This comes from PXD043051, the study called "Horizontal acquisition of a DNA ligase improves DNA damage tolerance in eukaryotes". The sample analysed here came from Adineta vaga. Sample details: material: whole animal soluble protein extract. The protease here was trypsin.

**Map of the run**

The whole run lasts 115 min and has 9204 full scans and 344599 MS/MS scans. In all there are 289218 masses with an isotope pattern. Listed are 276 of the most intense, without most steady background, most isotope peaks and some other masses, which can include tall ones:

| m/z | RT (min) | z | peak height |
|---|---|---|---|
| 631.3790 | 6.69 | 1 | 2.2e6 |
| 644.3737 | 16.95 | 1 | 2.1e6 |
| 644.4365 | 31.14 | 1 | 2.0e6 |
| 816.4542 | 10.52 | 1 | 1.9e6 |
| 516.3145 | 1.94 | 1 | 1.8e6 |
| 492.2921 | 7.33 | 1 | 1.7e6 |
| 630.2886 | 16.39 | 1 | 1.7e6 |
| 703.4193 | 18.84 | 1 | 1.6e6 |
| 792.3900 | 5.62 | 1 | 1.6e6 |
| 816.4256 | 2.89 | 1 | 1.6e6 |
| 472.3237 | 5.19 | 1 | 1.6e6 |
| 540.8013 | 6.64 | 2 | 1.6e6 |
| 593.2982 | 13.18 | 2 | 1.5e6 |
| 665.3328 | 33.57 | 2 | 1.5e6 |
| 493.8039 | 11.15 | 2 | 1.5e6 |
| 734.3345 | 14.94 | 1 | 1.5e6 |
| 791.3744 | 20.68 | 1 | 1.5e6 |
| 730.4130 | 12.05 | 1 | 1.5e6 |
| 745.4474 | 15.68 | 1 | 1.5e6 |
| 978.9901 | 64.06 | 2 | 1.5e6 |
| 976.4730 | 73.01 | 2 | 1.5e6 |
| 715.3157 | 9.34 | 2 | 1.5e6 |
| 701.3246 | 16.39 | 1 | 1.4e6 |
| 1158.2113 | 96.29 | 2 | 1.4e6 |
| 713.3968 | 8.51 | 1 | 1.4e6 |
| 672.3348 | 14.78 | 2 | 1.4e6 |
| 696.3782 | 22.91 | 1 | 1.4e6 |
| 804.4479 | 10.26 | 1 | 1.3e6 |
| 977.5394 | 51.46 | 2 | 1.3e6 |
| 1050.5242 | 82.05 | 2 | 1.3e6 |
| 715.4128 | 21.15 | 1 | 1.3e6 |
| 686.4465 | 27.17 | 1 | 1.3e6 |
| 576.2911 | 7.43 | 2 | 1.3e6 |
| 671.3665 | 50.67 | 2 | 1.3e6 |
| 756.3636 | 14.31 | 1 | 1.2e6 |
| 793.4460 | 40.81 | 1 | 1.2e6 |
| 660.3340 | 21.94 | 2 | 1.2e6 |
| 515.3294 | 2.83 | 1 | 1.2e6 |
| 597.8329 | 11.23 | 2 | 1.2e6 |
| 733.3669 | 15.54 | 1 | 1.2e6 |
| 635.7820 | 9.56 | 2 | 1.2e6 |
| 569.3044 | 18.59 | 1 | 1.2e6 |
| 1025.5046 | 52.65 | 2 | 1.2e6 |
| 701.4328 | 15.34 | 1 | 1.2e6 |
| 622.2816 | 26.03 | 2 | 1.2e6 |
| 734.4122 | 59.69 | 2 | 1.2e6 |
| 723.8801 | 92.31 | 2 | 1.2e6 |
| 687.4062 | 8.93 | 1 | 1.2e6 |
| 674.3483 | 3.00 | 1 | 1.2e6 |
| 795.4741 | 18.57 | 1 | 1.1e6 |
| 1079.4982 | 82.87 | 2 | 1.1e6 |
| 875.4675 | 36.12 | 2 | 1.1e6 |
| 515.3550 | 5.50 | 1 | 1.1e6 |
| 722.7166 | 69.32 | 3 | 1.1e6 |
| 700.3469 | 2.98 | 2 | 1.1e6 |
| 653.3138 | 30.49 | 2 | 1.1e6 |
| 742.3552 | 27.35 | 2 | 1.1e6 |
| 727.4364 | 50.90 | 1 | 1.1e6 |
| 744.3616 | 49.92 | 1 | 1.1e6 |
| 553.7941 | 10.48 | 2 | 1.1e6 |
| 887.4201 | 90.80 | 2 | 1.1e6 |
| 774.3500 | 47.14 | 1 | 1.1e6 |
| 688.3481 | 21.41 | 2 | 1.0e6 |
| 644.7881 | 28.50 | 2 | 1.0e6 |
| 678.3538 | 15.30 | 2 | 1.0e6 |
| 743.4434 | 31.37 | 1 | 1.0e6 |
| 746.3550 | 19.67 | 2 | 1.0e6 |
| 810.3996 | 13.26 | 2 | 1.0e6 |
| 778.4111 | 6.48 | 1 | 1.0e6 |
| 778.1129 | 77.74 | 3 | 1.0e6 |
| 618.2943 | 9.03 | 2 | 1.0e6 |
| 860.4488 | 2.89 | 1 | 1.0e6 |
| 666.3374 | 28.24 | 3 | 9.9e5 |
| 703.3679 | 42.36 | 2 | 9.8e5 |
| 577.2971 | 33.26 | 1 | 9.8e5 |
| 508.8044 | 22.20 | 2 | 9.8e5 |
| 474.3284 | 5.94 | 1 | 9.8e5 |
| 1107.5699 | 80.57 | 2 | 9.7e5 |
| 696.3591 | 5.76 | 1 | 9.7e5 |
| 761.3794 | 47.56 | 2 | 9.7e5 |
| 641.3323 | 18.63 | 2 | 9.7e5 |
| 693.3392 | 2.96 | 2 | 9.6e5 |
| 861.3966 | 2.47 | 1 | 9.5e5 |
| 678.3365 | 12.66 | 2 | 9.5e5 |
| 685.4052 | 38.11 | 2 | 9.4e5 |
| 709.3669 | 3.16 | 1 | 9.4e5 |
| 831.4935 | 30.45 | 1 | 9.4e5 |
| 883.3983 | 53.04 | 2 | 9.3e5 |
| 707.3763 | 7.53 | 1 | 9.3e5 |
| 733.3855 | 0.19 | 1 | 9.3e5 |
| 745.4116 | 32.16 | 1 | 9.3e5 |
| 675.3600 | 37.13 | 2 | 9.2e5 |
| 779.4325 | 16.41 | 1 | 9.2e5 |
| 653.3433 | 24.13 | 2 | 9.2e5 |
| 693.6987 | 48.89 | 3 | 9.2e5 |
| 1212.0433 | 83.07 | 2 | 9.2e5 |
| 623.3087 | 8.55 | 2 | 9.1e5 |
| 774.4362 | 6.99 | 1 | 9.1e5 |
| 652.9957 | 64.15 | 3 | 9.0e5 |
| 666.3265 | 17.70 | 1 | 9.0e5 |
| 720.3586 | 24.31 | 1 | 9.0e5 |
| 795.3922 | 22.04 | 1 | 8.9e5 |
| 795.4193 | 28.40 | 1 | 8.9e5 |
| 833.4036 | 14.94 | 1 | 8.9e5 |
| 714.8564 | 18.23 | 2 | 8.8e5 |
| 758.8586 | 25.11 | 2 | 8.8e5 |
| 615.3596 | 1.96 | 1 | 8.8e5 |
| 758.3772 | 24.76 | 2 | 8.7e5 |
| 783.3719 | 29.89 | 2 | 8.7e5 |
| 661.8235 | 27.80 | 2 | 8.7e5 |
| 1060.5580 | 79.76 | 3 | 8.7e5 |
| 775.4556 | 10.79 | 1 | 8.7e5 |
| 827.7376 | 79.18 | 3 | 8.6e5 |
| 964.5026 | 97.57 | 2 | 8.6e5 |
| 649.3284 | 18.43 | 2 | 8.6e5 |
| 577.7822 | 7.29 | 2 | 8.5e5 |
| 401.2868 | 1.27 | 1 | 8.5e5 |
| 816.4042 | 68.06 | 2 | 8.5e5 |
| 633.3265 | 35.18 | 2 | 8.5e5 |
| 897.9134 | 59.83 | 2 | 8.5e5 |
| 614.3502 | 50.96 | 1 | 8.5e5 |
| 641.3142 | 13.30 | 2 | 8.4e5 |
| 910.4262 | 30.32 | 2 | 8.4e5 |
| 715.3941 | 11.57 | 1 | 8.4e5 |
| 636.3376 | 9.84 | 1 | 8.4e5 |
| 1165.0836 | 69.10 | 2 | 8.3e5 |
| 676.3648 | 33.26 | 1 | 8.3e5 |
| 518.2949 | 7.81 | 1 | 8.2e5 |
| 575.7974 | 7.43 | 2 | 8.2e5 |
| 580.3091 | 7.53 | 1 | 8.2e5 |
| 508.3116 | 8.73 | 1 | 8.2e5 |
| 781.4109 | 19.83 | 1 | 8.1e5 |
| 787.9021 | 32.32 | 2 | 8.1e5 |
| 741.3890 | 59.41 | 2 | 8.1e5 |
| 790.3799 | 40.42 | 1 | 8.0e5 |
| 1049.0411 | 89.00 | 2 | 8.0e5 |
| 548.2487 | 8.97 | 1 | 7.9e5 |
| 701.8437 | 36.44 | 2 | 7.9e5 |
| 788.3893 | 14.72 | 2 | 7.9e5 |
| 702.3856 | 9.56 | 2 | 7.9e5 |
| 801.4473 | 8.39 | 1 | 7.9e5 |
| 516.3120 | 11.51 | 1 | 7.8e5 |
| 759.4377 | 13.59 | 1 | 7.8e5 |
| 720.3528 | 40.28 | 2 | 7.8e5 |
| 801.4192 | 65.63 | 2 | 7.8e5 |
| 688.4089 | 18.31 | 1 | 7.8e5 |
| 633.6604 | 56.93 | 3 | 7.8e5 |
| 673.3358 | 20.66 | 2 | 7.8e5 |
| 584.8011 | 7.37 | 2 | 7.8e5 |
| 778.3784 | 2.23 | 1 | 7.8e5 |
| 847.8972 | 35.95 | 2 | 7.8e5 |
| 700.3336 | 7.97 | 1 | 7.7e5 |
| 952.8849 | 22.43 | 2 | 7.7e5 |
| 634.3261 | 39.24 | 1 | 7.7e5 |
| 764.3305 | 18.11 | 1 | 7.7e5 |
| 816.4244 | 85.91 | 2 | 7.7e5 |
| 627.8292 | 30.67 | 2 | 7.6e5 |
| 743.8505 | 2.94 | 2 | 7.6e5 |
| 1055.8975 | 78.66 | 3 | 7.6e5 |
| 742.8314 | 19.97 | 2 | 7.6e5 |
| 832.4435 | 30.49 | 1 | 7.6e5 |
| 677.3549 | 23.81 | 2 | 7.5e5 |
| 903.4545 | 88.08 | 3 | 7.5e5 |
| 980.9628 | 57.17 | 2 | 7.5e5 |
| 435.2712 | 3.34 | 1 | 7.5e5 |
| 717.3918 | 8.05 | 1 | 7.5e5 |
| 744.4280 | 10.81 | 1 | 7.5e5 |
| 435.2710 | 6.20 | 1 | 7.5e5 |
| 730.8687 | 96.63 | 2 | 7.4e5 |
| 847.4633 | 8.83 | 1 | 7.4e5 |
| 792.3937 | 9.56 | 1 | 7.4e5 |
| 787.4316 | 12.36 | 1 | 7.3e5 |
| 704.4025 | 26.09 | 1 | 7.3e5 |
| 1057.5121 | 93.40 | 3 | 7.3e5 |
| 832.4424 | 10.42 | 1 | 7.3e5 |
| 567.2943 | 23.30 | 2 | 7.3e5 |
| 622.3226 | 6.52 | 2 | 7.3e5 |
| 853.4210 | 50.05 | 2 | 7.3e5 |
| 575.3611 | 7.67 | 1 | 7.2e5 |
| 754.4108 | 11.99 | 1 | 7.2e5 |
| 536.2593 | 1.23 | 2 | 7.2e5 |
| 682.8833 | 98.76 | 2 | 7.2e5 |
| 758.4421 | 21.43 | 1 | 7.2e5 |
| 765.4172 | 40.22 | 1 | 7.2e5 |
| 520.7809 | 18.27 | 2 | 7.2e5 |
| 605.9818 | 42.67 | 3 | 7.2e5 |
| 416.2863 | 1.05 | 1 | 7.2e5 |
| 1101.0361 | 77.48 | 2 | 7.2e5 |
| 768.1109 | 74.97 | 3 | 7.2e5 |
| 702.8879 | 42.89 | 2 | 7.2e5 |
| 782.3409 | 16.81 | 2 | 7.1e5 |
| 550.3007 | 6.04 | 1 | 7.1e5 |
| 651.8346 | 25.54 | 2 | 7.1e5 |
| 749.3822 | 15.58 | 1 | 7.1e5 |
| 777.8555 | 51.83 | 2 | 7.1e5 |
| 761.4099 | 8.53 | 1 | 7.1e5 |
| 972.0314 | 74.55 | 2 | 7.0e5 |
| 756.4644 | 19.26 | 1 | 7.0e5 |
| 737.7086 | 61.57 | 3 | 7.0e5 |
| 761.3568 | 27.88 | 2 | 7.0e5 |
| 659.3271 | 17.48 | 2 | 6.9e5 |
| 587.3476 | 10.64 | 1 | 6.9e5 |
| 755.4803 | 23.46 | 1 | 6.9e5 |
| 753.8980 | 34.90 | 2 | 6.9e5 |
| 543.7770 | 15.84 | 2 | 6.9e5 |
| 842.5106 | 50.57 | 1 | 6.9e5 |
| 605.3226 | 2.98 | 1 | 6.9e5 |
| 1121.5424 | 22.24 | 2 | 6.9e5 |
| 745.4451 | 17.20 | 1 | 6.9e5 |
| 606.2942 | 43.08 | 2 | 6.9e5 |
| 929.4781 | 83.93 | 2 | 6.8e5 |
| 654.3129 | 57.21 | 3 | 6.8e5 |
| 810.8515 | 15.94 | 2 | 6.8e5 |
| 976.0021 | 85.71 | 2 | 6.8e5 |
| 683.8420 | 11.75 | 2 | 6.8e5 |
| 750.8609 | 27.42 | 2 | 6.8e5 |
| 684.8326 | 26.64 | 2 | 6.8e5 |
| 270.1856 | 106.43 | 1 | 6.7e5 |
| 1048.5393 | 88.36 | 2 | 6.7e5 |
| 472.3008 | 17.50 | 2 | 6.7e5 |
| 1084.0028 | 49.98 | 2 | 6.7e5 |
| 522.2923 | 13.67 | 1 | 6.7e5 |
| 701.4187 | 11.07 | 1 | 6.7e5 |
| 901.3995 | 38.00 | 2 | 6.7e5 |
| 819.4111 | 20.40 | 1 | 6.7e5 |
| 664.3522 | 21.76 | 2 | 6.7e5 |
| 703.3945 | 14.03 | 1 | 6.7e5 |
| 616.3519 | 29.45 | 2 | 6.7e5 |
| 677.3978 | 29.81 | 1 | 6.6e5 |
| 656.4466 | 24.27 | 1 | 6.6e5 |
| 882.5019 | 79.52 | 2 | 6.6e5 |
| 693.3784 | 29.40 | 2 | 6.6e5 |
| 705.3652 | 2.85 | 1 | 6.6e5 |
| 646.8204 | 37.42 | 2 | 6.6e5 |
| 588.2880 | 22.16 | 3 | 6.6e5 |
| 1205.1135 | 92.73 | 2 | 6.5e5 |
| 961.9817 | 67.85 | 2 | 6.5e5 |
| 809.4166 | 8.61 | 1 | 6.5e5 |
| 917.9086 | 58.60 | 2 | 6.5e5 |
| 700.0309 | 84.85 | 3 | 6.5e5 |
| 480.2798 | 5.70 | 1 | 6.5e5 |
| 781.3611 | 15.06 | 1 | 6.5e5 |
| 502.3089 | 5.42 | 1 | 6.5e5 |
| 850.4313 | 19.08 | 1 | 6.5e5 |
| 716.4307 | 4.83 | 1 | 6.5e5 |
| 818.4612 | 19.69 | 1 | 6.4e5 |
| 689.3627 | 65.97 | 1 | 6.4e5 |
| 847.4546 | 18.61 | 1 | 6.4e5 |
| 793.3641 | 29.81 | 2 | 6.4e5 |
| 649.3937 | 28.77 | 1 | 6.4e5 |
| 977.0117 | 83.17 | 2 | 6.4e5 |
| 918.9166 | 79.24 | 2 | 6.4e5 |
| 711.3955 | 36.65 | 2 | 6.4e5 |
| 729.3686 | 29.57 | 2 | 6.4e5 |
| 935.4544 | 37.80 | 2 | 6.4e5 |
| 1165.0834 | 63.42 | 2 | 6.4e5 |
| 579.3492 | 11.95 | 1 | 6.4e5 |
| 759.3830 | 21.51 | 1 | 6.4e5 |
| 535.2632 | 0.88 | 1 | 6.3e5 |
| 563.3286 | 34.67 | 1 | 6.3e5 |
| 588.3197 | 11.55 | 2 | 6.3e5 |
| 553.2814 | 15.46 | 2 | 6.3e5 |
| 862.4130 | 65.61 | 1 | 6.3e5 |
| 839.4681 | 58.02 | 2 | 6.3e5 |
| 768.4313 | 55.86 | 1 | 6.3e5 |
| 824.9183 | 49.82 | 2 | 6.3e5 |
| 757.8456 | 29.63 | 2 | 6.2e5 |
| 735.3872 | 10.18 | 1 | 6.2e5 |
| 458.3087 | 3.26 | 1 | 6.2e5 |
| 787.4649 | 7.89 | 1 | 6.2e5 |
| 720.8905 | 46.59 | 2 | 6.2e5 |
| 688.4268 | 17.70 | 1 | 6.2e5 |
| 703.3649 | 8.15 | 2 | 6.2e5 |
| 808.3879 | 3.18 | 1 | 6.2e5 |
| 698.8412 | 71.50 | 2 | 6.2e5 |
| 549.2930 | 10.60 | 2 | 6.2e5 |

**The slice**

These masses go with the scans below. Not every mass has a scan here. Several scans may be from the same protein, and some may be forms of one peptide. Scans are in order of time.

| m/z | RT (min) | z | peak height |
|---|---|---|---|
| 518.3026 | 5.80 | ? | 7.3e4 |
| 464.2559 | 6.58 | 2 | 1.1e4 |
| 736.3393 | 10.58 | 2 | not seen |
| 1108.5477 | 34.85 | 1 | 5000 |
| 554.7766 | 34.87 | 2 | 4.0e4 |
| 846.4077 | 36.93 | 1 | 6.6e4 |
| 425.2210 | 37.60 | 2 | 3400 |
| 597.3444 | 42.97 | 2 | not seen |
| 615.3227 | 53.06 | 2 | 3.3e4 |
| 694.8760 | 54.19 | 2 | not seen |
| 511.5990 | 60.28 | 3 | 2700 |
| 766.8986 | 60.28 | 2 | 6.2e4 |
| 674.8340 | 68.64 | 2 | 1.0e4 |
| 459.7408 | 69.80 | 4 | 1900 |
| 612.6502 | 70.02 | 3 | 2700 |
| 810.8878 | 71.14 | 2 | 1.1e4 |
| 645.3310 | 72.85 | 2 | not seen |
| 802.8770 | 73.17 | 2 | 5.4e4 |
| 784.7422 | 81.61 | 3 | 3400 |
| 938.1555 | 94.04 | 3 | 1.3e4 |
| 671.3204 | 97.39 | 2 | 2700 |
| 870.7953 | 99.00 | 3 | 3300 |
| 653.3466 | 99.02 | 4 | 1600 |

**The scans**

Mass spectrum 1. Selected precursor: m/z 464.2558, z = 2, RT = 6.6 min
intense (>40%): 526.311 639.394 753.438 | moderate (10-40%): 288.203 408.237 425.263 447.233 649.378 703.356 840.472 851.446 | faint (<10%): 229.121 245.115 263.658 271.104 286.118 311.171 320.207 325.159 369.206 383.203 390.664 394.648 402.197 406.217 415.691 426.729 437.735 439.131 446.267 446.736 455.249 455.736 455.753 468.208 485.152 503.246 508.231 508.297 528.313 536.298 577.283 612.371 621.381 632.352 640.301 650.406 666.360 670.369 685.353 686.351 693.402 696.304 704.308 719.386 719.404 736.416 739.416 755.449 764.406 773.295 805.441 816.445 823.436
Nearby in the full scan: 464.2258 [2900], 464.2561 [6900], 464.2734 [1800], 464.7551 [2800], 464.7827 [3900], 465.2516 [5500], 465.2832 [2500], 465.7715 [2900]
Matched peaks: 288.203: y(2) +LR, 425.263: y(3) +H, 526.311: y(4) +T, 263.658: y(4)++, 639.394: y(5) +L, 753.438: y(6) +N, 840.472: y(7) +S, 402.197: b(4), 503.246: b(5) +T, 640.301: b(6) +H, 408.237: y(3)-NH3, 508.297: y(4)-H2O, 621.381: y(5)-H2O, 736.416: y(6)-NH3, 823.436: y(7)-NH3, 271.104: b(3)-H2O, 455.249: parent-H2O++, 455.736: parent-NH3++
Rank 1: SSNLTHLR (0.99)

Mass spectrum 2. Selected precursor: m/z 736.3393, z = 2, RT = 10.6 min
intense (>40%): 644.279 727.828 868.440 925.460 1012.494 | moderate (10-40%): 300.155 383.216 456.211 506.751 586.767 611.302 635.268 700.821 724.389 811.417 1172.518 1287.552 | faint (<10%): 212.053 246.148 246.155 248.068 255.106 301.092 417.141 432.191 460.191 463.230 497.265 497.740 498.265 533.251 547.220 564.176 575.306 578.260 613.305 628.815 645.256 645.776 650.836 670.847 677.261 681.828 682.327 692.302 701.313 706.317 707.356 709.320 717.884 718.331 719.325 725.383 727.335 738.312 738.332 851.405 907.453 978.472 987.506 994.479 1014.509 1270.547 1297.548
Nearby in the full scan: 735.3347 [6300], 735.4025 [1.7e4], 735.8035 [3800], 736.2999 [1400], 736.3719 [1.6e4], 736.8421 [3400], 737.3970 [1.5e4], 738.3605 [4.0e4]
Matched peaks: 246.155: y(2) +AR, 383.216: y(3) +H, 611.302: y(5) +NN, 724.389: y(6) +L, 811.417: y(7) +S, 868.440: y(8) +G, 925.460: y(9) +G, 463.230: y(9)++, 1012.494: y(10) +S, 506.751: y(10)++, 1172.518: y(11) +C[Carbamidomethyl], 586.767: y(11)++, 1287.552: y(12) +D, 644.279: y(12)++, 700.821: y(13)++ +I, 300.155: b(3) +AID, 460.191: b(4) +C[Carbamidomethyl], 547.220: b(5) +S, 1297.548: b(13), 707.356: y(6)-NH3, 851.405: y(8)-NH3, 907.453: y(9)-H2O, 994.479: y(10)-H2O, 497.740: y(10)-H2O++, 635.268: y(12)-H2O++, 692.302: y(13)-NH3++, 432.191: a(4), 727.335: parent-H2O++, 727.828: parent-NH3++, 248.068: internal C[Carbamidomethyl]S
Rank 1: AIDC[Carbamidomethyl]SGGSLNNHAR (0.99)

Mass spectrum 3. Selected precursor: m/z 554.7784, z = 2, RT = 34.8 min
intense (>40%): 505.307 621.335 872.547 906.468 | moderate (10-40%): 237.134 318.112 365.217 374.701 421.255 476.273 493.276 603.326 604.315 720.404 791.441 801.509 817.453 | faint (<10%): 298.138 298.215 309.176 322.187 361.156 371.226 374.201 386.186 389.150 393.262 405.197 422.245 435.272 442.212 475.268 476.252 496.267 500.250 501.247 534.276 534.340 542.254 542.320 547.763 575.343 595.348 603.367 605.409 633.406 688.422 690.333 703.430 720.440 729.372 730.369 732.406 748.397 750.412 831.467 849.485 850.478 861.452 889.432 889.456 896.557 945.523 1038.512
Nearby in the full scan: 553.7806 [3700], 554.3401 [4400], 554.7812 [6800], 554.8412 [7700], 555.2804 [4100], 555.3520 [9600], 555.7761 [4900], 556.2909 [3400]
Matched peaks: 365.217: y(3) +FAK, 493.276: y(4) +Q, 621.335: y(5) +Q, 720.404: y(6) +V, 791.441: y(7) +A, 906.468: y(8) +D, 318.112: b(3) +AMD, 389.150: b(4) +A, 475.268: y(4)-H2O, 476.252: y(4)-NH3, 604.315: y(5)-NH3, 361.156: a(4)
Rank 1: AMDAVQQFAK (0.99)

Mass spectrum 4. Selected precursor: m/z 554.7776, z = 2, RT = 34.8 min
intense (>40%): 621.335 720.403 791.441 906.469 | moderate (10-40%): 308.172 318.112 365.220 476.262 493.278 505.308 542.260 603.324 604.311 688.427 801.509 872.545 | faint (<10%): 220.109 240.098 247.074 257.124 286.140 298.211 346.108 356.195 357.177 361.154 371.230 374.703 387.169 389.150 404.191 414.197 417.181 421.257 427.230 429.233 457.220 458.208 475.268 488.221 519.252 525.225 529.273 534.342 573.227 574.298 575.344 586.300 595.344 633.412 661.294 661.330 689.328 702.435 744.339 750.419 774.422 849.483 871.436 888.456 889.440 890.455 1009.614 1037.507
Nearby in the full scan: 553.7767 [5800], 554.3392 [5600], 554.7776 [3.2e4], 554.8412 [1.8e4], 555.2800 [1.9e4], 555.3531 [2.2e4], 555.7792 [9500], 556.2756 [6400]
Same precursor as scan 3 and at about the same time. Recurring here: scan 3's b(3), b(4), y(3), y(4), y(5), y(6), y(7) and y(8).
Matched peaks: 365.220: y(3) +FAK, 493.278: y(4) +Q, 621.335: y(5) +Q, 720.403: y(6) +V, 791.441: y(7) +A, 906.469: y(8) +D, 1037.507: y(9) +M, 519.252: y(9)++, 318.112: b(3) +AMD, 389.150: b(4) +A, 488.221: b(5) +V, 744.339: b(7) +QQ, 475.268: y(4)-H2O, 604.311: y(5)-NH3, 774.422: y(7)-NH3, 888.456: y(8)-H2O, 889.440: y(8)-NH3, 361.154: a(4), 247.074: internal MD, 257.124: internal QQ, 286.140: internal DAV, 356.195: internal VQQ, 404.191: internal QQF, 414.197: internal DAVQ, 417.181: internal MDAV, 427.230: internal AVQQ
Rank 1: AMDAVQQFAK (0.99)

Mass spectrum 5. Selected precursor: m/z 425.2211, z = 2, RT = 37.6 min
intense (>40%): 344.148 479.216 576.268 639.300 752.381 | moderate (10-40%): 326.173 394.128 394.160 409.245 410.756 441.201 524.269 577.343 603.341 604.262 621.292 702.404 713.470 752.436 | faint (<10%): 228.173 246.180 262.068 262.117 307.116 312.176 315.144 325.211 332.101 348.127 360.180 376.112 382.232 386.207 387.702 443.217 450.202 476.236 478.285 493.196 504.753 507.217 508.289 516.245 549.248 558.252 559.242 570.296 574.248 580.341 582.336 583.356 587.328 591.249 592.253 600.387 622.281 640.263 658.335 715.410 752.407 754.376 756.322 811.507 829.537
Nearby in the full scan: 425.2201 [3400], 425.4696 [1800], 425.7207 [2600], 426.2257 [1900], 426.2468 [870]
Matched peaks: 246.180: y(2) +VK, 409.245: y(3) +Y, 524.269: y(4) +D, 639.300: y(5) +D, 752.381: y(6) +L, 326.173: b(3) +PLD, 441.201: b(4) +D, 604.262: b(5) +Y, 228.173: y(2)-H2O, 621.292: y(5)-H2O, 622.281: y(5)-NH3, 576.268: a(5), 344.148: internal LDD, 394.128: internal DDY, 493.196: internal DDYV
Rank 1: PLDDYVK (0.98)

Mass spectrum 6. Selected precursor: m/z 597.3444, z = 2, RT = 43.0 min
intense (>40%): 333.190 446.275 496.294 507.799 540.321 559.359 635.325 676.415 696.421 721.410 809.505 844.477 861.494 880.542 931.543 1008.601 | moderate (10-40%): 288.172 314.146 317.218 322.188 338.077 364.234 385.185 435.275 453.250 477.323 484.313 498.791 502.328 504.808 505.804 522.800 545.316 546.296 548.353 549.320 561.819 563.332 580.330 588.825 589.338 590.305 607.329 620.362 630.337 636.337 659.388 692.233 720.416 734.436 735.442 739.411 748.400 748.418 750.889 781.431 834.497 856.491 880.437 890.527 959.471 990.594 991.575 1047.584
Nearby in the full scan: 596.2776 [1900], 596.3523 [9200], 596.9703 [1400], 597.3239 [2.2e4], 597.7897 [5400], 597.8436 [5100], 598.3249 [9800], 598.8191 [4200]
Matched peaks: 333.190: y(2) +WK, 446.275: y(3) +I, 559.359: y(4) +L, 696.421: y(5) +H, 809.505: y(6) +L, 880.542: y(7) +A, 1008.601: y(8) +Q, 504.808: y(8)++, 540.321: y(9)++ +A, 314.146: b(3) +NAQ, 385.185: b(4) +A, 635.325: b(6) +LH, 748.418: b(7) +L, 861.494: b(8) +I, 1047.584: b(9) +W, 991.575: y(8)-NH3, 496.294: y(8)-NH3++, 844.477: b(8)-NH3, 607.329: a(6), 720.416: a(7), 588.825: parent-NH3++, 322.188: internal ALH, 364.234: internal LHL, 435.275: internal ALHL
Rank 1: NAQALHLIWK (0.99)

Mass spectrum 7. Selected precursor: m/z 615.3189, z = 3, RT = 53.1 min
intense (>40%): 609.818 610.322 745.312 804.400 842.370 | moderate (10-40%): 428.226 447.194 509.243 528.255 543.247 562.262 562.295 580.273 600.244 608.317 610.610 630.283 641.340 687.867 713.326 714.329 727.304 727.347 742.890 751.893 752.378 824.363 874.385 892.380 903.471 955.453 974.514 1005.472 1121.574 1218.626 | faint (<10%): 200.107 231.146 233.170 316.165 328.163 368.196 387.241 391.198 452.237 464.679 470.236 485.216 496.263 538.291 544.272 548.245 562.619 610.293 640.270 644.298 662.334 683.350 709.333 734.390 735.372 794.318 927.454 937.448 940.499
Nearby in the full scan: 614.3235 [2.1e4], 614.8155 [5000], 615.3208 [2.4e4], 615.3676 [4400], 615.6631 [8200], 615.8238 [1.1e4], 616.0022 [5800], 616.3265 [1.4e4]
Matched peaks: 391.198: y(3) +ESR, 528.255: y(4) +H, 641.340: y(5) +L, 804.400: y(6) +Y, 903.471: y(7) +V, 452.237: y(7)++, 974.514: y(8) +A, 1121.574: y(9) +F, 1218.626: y(10) +P, 609.818: y(10)++, 687.867: y(12)++ +GV, 751.893: y(13)++ +Q, 470.236: b(5), 742.890: y(13)-H2O++, 509.243: b(6)-H2O, 608.317: b(7)-H2O, 316.165: internal PFA, 328.163: internal AQQ, 610.322: y(10)++ 13C
Rank 1: AAAQQGVPFAVYLHESR (0.99)

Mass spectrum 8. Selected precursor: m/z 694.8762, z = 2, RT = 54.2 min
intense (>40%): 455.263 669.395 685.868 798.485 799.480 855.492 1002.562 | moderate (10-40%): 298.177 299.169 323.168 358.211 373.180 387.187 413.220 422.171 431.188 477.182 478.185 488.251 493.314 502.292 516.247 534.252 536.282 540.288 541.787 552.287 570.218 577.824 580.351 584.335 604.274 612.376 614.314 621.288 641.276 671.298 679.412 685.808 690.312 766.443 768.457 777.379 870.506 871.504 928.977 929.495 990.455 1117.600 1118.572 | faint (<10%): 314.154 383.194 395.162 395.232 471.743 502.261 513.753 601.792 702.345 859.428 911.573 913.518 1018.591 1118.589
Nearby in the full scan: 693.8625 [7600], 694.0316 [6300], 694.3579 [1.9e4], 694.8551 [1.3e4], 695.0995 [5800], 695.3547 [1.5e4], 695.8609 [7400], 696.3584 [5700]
Matched peaks: 612.376: y(6), 669.395: y(7) +G, 768.457: y(8) +V, 855.492: y(9) +S, 1002.562: y(10) +F, 1117.600: y(11) +D, 387.187: b(4), 534.252: b(5) +F, 621.288: b(6) +S, 777.379: b(8) +VG, 516.247: b(5)-H2O, 702.345: b(7)-H2O, 541.787: b(11)-NH3++, 685.868: parent-H2O++, 298.177: internal PIS
Rank 1: ATVDFSVGPKPISA (0.90)

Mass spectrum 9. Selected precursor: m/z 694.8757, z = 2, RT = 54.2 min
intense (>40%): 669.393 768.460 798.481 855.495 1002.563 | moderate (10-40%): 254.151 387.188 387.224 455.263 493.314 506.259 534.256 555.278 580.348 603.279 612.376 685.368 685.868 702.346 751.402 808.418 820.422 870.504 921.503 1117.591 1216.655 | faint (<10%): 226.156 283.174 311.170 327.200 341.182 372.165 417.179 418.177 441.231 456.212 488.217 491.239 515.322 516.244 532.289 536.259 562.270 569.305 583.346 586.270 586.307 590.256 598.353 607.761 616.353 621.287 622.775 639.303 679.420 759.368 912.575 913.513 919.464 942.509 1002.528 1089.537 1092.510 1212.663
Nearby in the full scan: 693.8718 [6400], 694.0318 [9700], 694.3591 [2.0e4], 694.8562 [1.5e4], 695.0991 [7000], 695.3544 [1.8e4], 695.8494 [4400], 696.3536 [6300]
Same precursor as scan 8 and at about the same time. The peaks in common include scan 8's b(5), b(6), y(6), y(7), y(8), y(9), y(10) and y(11).
Matched peaks: 387.224: y(4), 515.322: y(5) +K, 612.376: y(6) +P, 669.393: y(7) +G, 768.460: y(8) +V, 855.495: y(9) +S, 1002.563: y(10) +F, 1117.591: y(11) +D, 1216.655: y(12) +V, 387.188: b(4), 534.256: b(5) +F, 621.287: b(6) +S, 1002.528: b(10), 1212.663: b(12) +PI, 254.151: b(3)-H2O, 516.244: b(5)-H2O, 603.279: b(6)-H2O, 702.346: b(7)-H2O, 759.368: b(8)-H2O, 506.259: a(5), 685.868: parent-H2O++, 226.156: internal PK, 283.174: internal GPK, 341.182: internal SVGP
Rank 1: ATVDFSVGPKPISA (0.99)

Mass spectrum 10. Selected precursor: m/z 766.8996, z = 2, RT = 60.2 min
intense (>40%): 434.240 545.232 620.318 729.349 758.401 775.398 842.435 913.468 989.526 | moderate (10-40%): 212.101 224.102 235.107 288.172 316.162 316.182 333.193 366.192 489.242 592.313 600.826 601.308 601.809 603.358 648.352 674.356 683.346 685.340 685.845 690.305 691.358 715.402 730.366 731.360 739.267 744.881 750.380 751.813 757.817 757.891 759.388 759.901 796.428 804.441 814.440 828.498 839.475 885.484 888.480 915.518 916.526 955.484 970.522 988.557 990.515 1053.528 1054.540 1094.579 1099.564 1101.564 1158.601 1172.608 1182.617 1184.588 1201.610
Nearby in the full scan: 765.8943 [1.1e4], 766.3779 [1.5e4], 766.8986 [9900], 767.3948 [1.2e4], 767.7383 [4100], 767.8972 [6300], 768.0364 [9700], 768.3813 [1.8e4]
Matched peaks: 333.193: y(2) +WK, 434.240: y(3) +T, 620.318: y(4) +W, 691.358: y(5) +A, 804.441: y(6) +I, 988.557: y(8) +AI, 545.232: b(5), 729.349: b(7) +AI, 842.435: b(8) +I, 913.468: b(9) +A, 1099.564: b(10) +W, 316.162: y(2)-NH3, 685.340: b(12)-NH3++, 814.440: a(8), 885.484: a(9), 757.891: parent-H2O++, 685.845: b(12)-NH3++ 13C
Rank 1: SRGEDAIIAWTWK (0.99)

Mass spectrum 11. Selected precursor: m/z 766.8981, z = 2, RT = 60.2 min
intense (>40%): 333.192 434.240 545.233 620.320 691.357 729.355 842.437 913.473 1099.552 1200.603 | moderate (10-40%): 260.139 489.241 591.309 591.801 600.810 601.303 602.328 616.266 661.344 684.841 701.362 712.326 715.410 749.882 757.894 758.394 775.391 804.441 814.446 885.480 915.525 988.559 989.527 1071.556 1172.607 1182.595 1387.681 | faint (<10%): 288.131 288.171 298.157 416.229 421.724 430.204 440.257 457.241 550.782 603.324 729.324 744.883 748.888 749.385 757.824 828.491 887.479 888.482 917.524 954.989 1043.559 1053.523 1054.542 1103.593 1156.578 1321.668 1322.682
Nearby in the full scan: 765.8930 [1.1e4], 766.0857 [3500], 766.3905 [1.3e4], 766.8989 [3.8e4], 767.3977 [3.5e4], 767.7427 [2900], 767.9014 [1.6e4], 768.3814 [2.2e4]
The same precursor as scan 10 and at about the same time. Shared peaks include that scan's b(9), b(10), y(2), y(3), y(4), y(5), y(6) and y(8).
Matched peaks: 333.192: y(2) +WK, 434.240: y(3) +T, 620.320: y(4) +W, 691.357: y(5) +A, 804.441: y(6) +I, 917.524: y(7) +I, 988.559: y(8) +A, 1103.593: y(9) +D, 430.204: b(4), 545.233: b(5) +D, 616.266: b(6) +A, 729.355: b(7) +I, 842.437: b(8) +I, 421.724: b(8)++, 913.473: b(9) +A, 457.241: b(9)++, 1099.552: b(10) +W, 1200.603: b(11) +T, 600.810: b(11)++, 416.229: y(3)-H2O, 712.326: b(7)-NH3, 1182.595: b(11)-H2O, 591.801: b(11)-H2O++, 684.841: b(12)-H2O++, 701.362: a(7), 814.446: a(8), 885.480: a(9), 1071.556: a(10), 1172.607: a(11), 757.894: parent-H2O++, 758.394: parent-H2O++ 13C
Rank 1: SRGEDAIIAWTWK (0.99)

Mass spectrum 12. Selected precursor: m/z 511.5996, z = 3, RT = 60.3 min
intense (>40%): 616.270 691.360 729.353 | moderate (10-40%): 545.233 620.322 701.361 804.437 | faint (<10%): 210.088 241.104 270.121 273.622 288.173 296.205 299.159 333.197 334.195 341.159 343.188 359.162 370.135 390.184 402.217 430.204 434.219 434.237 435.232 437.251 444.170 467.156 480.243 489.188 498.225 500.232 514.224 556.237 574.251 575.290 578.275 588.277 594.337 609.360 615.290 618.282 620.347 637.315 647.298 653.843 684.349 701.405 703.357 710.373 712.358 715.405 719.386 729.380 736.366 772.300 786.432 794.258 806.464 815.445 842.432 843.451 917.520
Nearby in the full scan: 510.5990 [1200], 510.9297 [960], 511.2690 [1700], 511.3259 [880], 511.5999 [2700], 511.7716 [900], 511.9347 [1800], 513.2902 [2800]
The same neutral mass as scan 11, in a different charge state and at about the same time. The peaks in common include that scan's b(7), b(8), y(2), y(3), y(4), y(5), y(6) and y(7).
Matched peaks: 333.197: y(2) +WK, 434.237: y(3) +T, 620.322: y(4) +W, 691.360: y(5) +A, 804.437: y(6) +I, 917.520: y(7) +I, 430.204: b(4), 545.233: b(5) +D, 616.270: b(6) +A, 729.353: b(7) +I, 842.432: b(8) +I, 786.432: y(6)-H2O, 588.277: a(6), 701.361: a(7)
Rank 1: SRGEDAIIAWTWK (0.99)

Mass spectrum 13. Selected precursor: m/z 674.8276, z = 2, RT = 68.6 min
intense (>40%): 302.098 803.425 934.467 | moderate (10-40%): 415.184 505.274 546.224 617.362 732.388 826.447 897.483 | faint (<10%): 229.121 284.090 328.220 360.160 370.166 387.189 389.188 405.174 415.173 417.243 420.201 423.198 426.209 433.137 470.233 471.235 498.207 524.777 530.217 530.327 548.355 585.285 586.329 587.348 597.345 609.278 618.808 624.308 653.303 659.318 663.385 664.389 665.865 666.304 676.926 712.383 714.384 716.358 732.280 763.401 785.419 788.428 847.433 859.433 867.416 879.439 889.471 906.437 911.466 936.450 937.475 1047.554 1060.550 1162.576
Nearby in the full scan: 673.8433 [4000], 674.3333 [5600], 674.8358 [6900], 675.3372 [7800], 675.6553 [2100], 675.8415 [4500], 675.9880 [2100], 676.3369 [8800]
Matched peaks: 417.243: y(3) +LER, 530.327: y(4) +I, 617.362: y(5) +S, 732.388: y(6) +D, 803.425: y(7) +A, 934.467: y(8) +M, 1047.554: y(9) +L, 1162.576: y(10) +D, 302.098: b(3) +DAD, 415.184: b(4) +L, 546.224: b(5) +M, 732.280: b(7) +AD, 714.384: y(6)-H2O, 785.419: y(7)-H2O, 284.090: b(3)-H2O, 387.189: a(4), 666.304: parent-NH3++, 360.160: internal DLM
Rank 1: DADLMADSILER (0.99)

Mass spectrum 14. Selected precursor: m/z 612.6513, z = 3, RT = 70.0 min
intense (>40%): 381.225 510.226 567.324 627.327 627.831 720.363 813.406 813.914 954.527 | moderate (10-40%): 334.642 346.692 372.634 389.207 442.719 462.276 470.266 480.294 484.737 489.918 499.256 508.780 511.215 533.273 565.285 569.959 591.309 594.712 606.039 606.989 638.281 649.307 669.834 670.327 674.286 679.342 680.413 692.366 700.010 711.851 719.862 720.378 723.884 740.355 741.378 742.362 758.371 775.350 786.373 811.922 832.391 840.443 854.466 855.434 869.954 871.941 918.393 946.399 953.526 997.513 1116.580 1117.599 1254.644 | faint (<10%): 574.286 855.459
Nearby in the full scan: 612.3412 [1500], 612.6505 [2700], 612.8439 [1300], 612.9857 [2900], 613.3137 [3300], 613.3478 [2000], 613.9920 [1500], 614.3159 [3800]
Matched peaks: 381.225: y(3) +PHK, 480.294: y(4) +V, 567.324: y(5) +S, 680.413: y(6) +I, 840.443: y(7) +C[Carbamidomethyl], 953.526: y(8) +L, 1116.580: y(9) +Y, 627.327: y(10)++ +H, 813.406: y(12)++ +WW, 869.954: y(13)++ +I, 720.363: b(5), 711.851: y(11)-NH3++, 565.285: b(4)-H2O, 669.834: b(10)-H2O++, 692.366: a(5), 510.226: internal WWH, 627.831: y(10)++ 13C, 813.914: y(12)++ 13C
Rank 1: PIWWHYLC[Carbamidomethyl]ISVPHK (0.99)

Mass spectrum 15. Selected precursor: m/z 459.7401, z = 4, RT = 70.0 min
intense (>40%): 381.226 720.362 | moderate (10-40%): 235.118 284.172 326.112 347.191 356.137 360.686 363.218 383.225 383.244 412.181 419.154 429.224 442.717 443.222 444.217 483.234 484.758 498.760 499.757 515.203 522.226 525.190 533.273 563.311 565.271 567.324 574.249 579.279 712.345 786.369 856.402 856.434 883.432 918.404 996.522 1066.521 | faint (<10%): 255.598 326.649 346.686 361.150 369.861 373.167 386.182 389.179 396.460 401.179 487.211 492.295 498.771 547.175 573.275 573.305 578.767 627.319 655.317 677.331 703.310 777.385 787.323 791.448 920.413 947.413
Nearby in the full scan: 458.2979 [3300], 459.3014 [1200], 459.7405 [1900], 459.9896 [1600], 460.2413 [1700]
The same neutral mass as scan 14, in a different charge state and at about the same time. Shared peaks include that scan's b(5), y(3), y(5) and y(10)++.
Matched peaks: 284.172: y(2) +HK, 381.226: y(3) +P, 567.324: y(5) +SV, 627.319: y(10)++, 720.362: b(5), 360.686: b(5)++, 883.432: b(6) +Y, 996.522: b(7) +L, 498.760: b(7)++, 578.767: b(8)++ +C[Carbamidomethyl], 363.218: y(3)-H2O, 487.211: internal WHY, 574.249: internal HYLC[Carbamidomethyl]
Rank 1: PIWWHYLC[Carbamidomethyl]ISVPHK (0.99)

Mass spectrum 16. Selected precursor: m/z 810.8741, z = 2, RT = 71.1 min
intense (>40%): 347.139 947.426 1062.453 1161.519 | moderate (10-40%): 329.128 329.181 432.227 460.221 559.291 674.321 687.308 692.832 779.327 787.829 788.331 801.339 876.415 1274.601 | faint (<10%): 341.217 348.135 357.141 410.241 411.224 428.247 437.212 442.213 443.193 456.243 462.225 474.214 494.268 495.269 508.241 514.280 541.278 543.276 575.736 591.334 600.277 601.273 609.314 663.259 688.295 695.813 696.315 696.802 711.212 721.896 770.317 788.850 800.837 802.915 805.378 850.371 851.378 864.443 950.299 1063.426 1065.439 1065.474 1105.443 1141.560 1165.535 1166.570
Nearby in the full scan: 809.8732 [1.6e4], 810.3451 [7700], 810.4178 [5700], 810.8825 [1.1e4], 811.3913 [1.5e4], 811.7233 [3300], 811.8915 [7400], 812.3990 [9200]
Matched peaks: 437.212: y(3) +FDR, 600.277: y(4) +Y, 687.308: y(5) +S, 850.371: y(6) +Y, 947.426: y(7) +P, 474.214: y(7)++, 1062.453: y(8) +D, 1161.519: y(9) +V, 1274.601: y(10) +I, 347.139: b(3) +M[Oxidation]AQ, 460.221: b(4) +I, 559.291: b(5) +V, 674.321: b(6) +D, 692.832: y(11)-H2O++, 329.128: b(3)-H2O, 442.213: b(4)-H2O, 443.193: b(4)-NH3, 541.278: b(5)-H2O, 432.227: a(4), 341.217: internal QIV, 456.243: internal QIVD
Rank 1: M[Oxidation]AQIVDPYSYFDR (0.99)

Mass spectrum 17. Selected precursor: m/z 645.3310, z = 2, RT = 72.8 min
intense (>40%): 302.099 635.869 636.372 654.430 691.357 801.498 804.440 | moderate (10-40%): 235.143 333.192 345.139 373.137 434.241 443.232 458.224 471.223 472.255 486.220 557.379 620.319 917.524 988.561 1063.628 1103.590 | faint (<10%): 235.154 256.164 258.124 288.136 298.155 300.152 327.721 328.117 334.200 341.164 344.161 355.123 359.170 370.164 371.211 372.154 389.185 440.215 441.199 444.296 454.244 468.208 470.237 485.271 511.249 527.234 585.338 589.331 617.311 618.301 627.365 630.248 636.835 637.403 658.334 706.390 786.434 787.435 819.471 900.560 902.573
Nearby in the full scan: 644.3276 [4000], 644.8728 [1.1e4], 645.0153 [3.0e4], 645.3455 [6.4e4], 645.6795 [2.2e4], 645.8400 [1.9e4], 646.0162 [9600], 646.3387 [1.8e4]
Compared with scan 12, this peptide measures about 243.13 Da lighter. Recurring here: that scan's y(2), y(3), y(4), y(5), y(6) and y(7). Moved by the same mass: scan 12's b(5) to 302.099 (b(3) here), b(6) to 373.137 (b(4) here), b(7) to 486.220 (b(5) here).
Matched peaks: 333.192: y(2) +WK, 434.241: y(3) +T, 620.319: y(4) +W, 691.357: y(5) +A, 804.440: y(6) +I, 917.524: y(7) +I, 988.561: y(8) +A, 1103.590: y(9) +D, 302.099: b(3) +GED, 373.137: b(4) +A, 486.220: b(5) +I, 786.434: y(6)-H2O, 355.123: b(4)-H2O, 468.208: b(5)-H2O, 345.139: a(4), 458.224: a(5), 341.164: internal AWT-H2O, 359.170: internal AWT, 371.211: internal IAW, 472.255: internal IAWT
Rank 1: GEDAIIAWTWK (0.99)

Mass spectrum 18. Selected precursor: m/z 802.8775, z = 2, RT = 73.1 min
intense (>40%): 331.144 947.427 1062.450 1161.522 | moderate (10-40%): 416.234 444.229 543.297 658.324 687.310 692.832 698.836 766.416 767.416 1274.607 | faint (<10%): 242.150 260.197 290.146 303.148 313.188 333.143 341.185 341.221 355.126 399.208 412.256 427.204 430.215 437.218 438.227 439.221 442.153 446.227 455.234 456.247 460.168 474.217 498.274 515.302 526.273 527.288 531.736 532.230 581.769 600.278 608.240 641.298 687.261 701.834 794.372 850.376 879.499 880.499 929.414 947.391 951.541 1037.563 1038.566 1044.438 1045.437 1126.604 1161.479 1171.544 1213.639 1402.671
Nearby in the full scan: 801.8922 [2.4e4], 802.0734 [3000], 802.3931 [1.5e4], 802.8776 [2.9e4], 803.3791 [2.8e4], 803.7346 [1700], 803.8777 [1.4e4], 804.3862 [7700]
Against scan 16, the neutral mass is about 15.99 Da lighter. Shared peaks include that scan's y(4), y(5), y(6), y(7), y(7)++, y(8), y(9) and y(10). Moved by the same mass: that scan's b(3) to 331.144, b(4) to 444.229, b(5) to 543.297, b(6) to 658.324.
Matched peaks: 290.146: y(2) +DR, 437.218: y(3) +F, 600.278: y(4) +Y, 687.310: y(5) +S, 850.376: y(6) +Y, 947.427: y(7) +P, 474.217: y(7)++, 1062.450: y(8) +D, 531.736: y(8)++, 1161.522: y(9) +V, 1274.607: y(10) +I, 1402.671: y(11) +Q, 701.834: y(11)++, 331.144: b(3) +MAQ, 444.229: b(4) +I, 543.297: b(5) +V, 658.324: b(6) +D, 929.414: y(7)-H2O, 1044.438: y(8)-H2O, 1045.437: y(8)-NH3, 692.832: y(11)-H2O++, 427.204: b(4)-NH3, 526.273: b(5)-NH3, 641.298: b(6)-NH3, 303.148: a(3), 416.234: a(4), 515.302: a(5), 242.150: internal QI, 313.188: internal AQI, 341.221: internal QIV, 412.256: internal AQIV, 456.247: internal QIVD
Rank 1: MAQIVDPYSYFDR (0.99)

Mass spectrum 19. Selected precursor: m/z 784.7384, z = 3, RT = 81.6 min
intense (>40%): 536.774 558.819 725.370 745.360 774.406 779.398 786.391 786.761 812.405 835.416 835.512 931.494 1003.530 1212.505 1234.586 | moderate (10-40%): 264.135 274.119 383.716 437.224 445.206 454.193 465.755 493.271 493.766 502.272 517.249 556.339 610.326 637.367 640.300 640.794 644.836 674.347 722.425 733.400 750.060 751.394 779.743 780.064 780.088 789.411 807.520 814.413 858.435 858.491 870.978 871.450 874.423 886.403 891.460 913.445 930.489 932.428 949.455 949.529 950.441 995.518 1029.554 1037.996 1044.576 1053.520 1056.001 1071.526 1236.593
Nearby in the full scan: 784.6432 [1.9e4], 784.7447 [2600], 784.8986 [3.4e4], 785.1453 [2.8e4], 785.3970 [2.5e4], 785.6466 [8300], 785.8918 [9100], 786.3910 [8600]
Matched peaks: 835.416: y(7), 949.455: y(8) +N, 1234.586: y(11) +GDI, 674.347: y(12)++ +I, 789.411: b(6), 1003.530: b(8) +TL, 502.272: b(8)++, 558.819: b(9)++ +I, 644.836: b(11)++ +GD, 932.428: y(8)-NH3, 437.224: b(7)-NH3++, 493.271: b(8)-H2O++, 493.766: b(8)-NH3++
Rank 1: RPPQFYTLIGDINGLQMC[Carbamidomethyl]VK isolated at M+2 (0.65) or RPPQFYTLIGDIN[Deamidated]GLQMC[Carbamidomethyl]VK isolated at M+1 (0.10)
Either deamidation, or the instrument picked a heavier isotope.

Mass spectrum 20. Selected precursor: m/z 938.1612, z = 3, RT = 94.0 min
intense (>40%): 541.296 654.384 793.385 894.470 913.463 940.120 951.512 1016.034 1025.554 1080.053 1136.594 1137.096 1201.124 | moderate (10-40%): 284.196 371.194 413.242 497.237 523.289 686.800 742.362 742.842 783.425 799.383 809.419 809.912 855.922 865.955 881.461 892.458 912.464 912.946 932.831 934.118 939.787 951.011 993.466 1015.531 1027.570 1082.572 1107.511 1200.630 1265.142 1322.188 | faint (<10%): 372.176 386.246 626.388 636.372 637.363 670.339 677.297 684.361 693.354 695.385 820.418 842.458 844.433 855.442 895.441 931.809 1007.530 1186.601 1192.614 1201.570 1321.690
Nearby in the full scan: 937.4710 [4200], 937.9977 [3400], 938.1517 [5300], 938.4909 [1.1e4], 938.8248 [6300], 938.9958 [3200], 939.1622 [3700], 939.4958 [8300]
Matched peaks: -
Rank 1: unassigned

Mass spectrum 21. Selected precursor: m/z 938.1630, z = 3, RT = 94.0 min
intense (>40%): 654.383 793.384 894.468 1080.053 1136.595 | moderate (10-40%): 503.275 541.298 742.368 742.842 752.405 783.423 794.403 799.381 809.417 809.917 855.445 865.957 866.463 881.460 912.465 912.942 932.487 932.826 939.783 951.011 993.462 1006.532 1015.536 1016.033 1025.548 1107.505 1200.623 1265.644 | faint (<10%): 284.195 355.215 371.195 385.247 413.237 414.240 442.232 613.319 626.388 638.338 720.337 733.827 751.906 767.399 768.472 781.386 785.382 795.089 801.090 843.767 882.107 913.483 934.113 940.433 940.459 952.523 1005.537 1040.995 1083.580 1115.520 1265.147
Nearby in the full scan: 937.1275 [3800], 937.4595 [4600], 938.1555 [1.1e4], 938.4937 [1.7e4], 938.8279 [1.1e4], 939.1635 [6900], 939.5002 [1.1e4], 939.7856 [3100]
Matched peaks: -
Rank 1: not identified

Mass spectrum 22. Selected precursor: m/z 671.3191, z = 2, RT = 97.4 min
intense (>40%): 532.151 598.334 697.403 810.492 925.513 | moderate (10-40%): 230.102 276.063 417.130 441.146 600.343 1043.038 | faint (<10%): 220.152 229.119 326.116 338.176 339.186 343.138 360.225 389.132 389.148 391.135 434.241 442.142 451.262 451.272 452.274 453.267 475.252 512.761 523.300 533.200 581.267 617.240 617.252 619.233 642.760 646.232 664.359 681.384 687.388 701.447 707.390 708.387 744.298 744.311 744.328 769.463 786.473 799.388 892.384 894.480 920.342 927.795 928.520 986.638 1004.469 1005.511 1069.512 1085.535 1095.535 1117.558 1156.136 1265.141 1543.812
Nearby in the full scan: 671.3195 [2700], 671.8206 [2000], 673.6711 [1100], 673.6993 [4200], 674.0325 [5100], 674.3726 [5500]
Matched peaks: 338.176: y(2) +YR, 451.262: y(3) +L, 598.334: y(4) +F, 697.403: y(5) +V, 810.492: y(6) +I, 925.513: y(7) +D, 1085.535: y(8) +C[Carbamidomethyl], 417.130: b(3) +C[Pyro-carbamidomethyl]IC[Carbamidomethyl], 532.151: b(4) +D, 744.311: b(6) +IV, 1004.469: b(8) +FL, 434.241: y(3)-NH3, 389.132: a(3), 229.119: internal DI, 276.063: internal C[Carbamidomethyl]D, 360.225: internal IVF, 389.148: internal IC[Carbamidomethyl]D, 475.252: internal DIVF
Rank 1: C[Pyro-carbamidomethyl]IC[Carbamidomethyl]DIVFLYR (0.75)

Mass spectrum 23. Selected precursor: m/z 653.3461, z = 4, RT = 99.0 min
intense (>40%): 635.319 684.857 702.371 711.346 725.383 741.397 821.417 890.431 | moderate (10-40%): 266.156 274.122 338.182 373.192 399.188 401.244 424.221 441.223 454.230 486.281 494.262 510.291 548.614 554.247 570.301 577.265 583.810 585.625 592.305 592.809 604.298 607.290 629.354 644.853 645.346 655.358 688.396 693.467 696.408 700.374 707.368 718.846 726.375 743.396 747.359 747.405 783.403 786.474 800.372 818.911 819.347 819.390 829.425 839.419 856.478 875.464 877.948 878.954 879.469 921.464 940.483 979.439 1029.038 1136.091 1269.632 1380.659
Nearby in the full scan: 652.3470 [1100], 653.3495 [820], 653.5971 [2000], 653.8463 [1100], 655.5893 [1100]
Matched peaks: 338.182: y(2) +YR, 645.346: y(5) +GHI, 702.371: y(6) +G, 839.419: y(7) +H, 940.483: y(8) +T, 1269.632: y(11) +SEL, 635.319: y(11)++, 684.857: y(12)++ +V, 741.397: y(13)++ +L, 821.417: y(14)++ +C[Carbamidomethyl], 877.948: y(15)++ +I, 743.396: b(7), 856.478: b(8) +L, 725.383: b(7)-H2O, 726.375: b(7)-NH3, 274.122: internal IC[Carbamidomethyl], 373.192: internal C[Carbamidomethyl]LV
Rank 1: INLDVSTLIC[Carbamidomethyl]LVSELTHGGHIYR (0.99)

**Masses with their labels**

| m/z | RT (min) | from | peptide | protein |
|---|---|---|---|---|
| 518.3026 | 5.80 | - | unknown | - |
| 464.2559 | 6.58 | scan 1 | SSNLTHLR | DUF1308 domain-containing protein (A0A814P767) |
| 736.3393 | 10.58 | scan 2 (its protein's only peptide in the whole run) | AIDC[Carbamidomethyl]SGGSLNNHAR | Uncharacterized protein (A0A814RPB6) (rests on one peptide) |
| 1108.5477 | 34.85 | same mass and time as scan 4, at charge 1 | AMDAVQQFAK | Uncharacterized protein (A0A818J2P3) |
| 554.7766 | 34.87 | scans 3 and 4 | AMDAVQQFAK | Uncharacterized protein (A0A818J2P3) |
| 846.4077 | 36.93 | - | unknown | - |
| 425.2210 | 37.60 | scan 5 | PLDDYVK | Uncharacterized protein (A0A818J2P3) |
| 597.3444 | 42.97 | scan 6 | NAQALHLIWK | DUF1308 domain-containing protein (A0A814P767) |
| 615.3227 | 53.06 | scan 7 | AAAQQGVPFAVYLHESR | a variant or close relative of DUF1308 domain-containing protein (A0A814P767) |
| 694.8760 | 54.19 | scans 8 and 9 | ATVDFSVGPKPISA | Uncharacterized protein (A0A818J2P3) |
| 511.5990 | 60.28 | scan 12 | SRGEDAIIAWTWK | Uncharacterized protein (A0A818J2P3) |
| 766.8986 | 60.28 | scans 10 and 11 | SRGEDAIIAWTWK | Uncharacterized protein (A0A818J2P3) |
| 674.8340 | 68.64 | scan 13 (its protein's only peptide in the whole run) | DADLMADSILER | Protein FAM125A (A0A815UIE0) (rests on one peptide) |
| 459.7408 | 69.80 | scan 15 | PIWWHYLC[Carbamidomethyl]ISVPHK | Uncharacterized protein (A0A818J2P3) |
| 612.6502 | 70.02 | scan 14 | PIWWHYLC[Carbamidomethyl]ISVPHK | Uncharacterized protein (A0A818J2P3) |
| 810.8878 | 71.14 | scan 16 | M[Oxidation]AQIVDPYSYFDR | Uncharacterized protein (A0A818J2P3) |
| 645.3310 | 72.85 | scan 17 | GEDAIIAWTWK | Uncharacterized protein (A0A818J2P3) |
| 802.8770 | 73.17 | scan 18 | MAQIVDPYSYFDR | Uncharacterized protein (A0A818J2P3) |
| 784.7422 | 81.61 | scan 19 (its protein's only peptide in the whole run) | RPPQFYTLIGDINGLQMC[Carbamidomethyl]VK isolated at M+2 (uncertain) | Protein FAM125A (A0A815UIE0), if the peptide is right (rests on one peptide) |
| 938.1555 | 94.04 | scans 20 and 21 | unknown | - |
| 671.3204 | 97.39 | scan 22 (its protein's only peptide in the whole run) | C[Pyro-carbamidomethyl]IC[Carbamidomethyl]DIVFLYR (uncertain) | Protein FAM125A (A0A815UIE0), if the peptide is right (rests on one peptide) |
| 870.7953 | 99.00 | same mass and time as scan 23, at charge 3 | INLDVSTLIC[Carbamidomethyl]LVSELTHGGHIYR | DUF1308 domain-containing protein (A0A814P767) |
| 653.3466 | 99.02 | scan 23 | INLDVSTLIC[Carbamidomethyl]LVSELTHGGHIYR | DUF1308 domain-containing protein (A0A814P767) |

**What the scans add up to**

- Scans 1, 6, 7 and 23: 4 peptides of DUF1308 domain-containing protein (XAT740_LOCUS18495, A0A814P767, Adineta ricciae) or of its close relatives.
- Scans 3, 4, 5, 8, 9, 10, 11, 12, 14, 15, 16, 17 and 18: 7 peptides of Uncharacterized protein (IZO911_LOCUS13736, A0A818J2P3, Adineta steineri). These scans cover residues 28-34, 74-87, 150-162, 186-195, 279-291 and 381-394 of its 502 residues.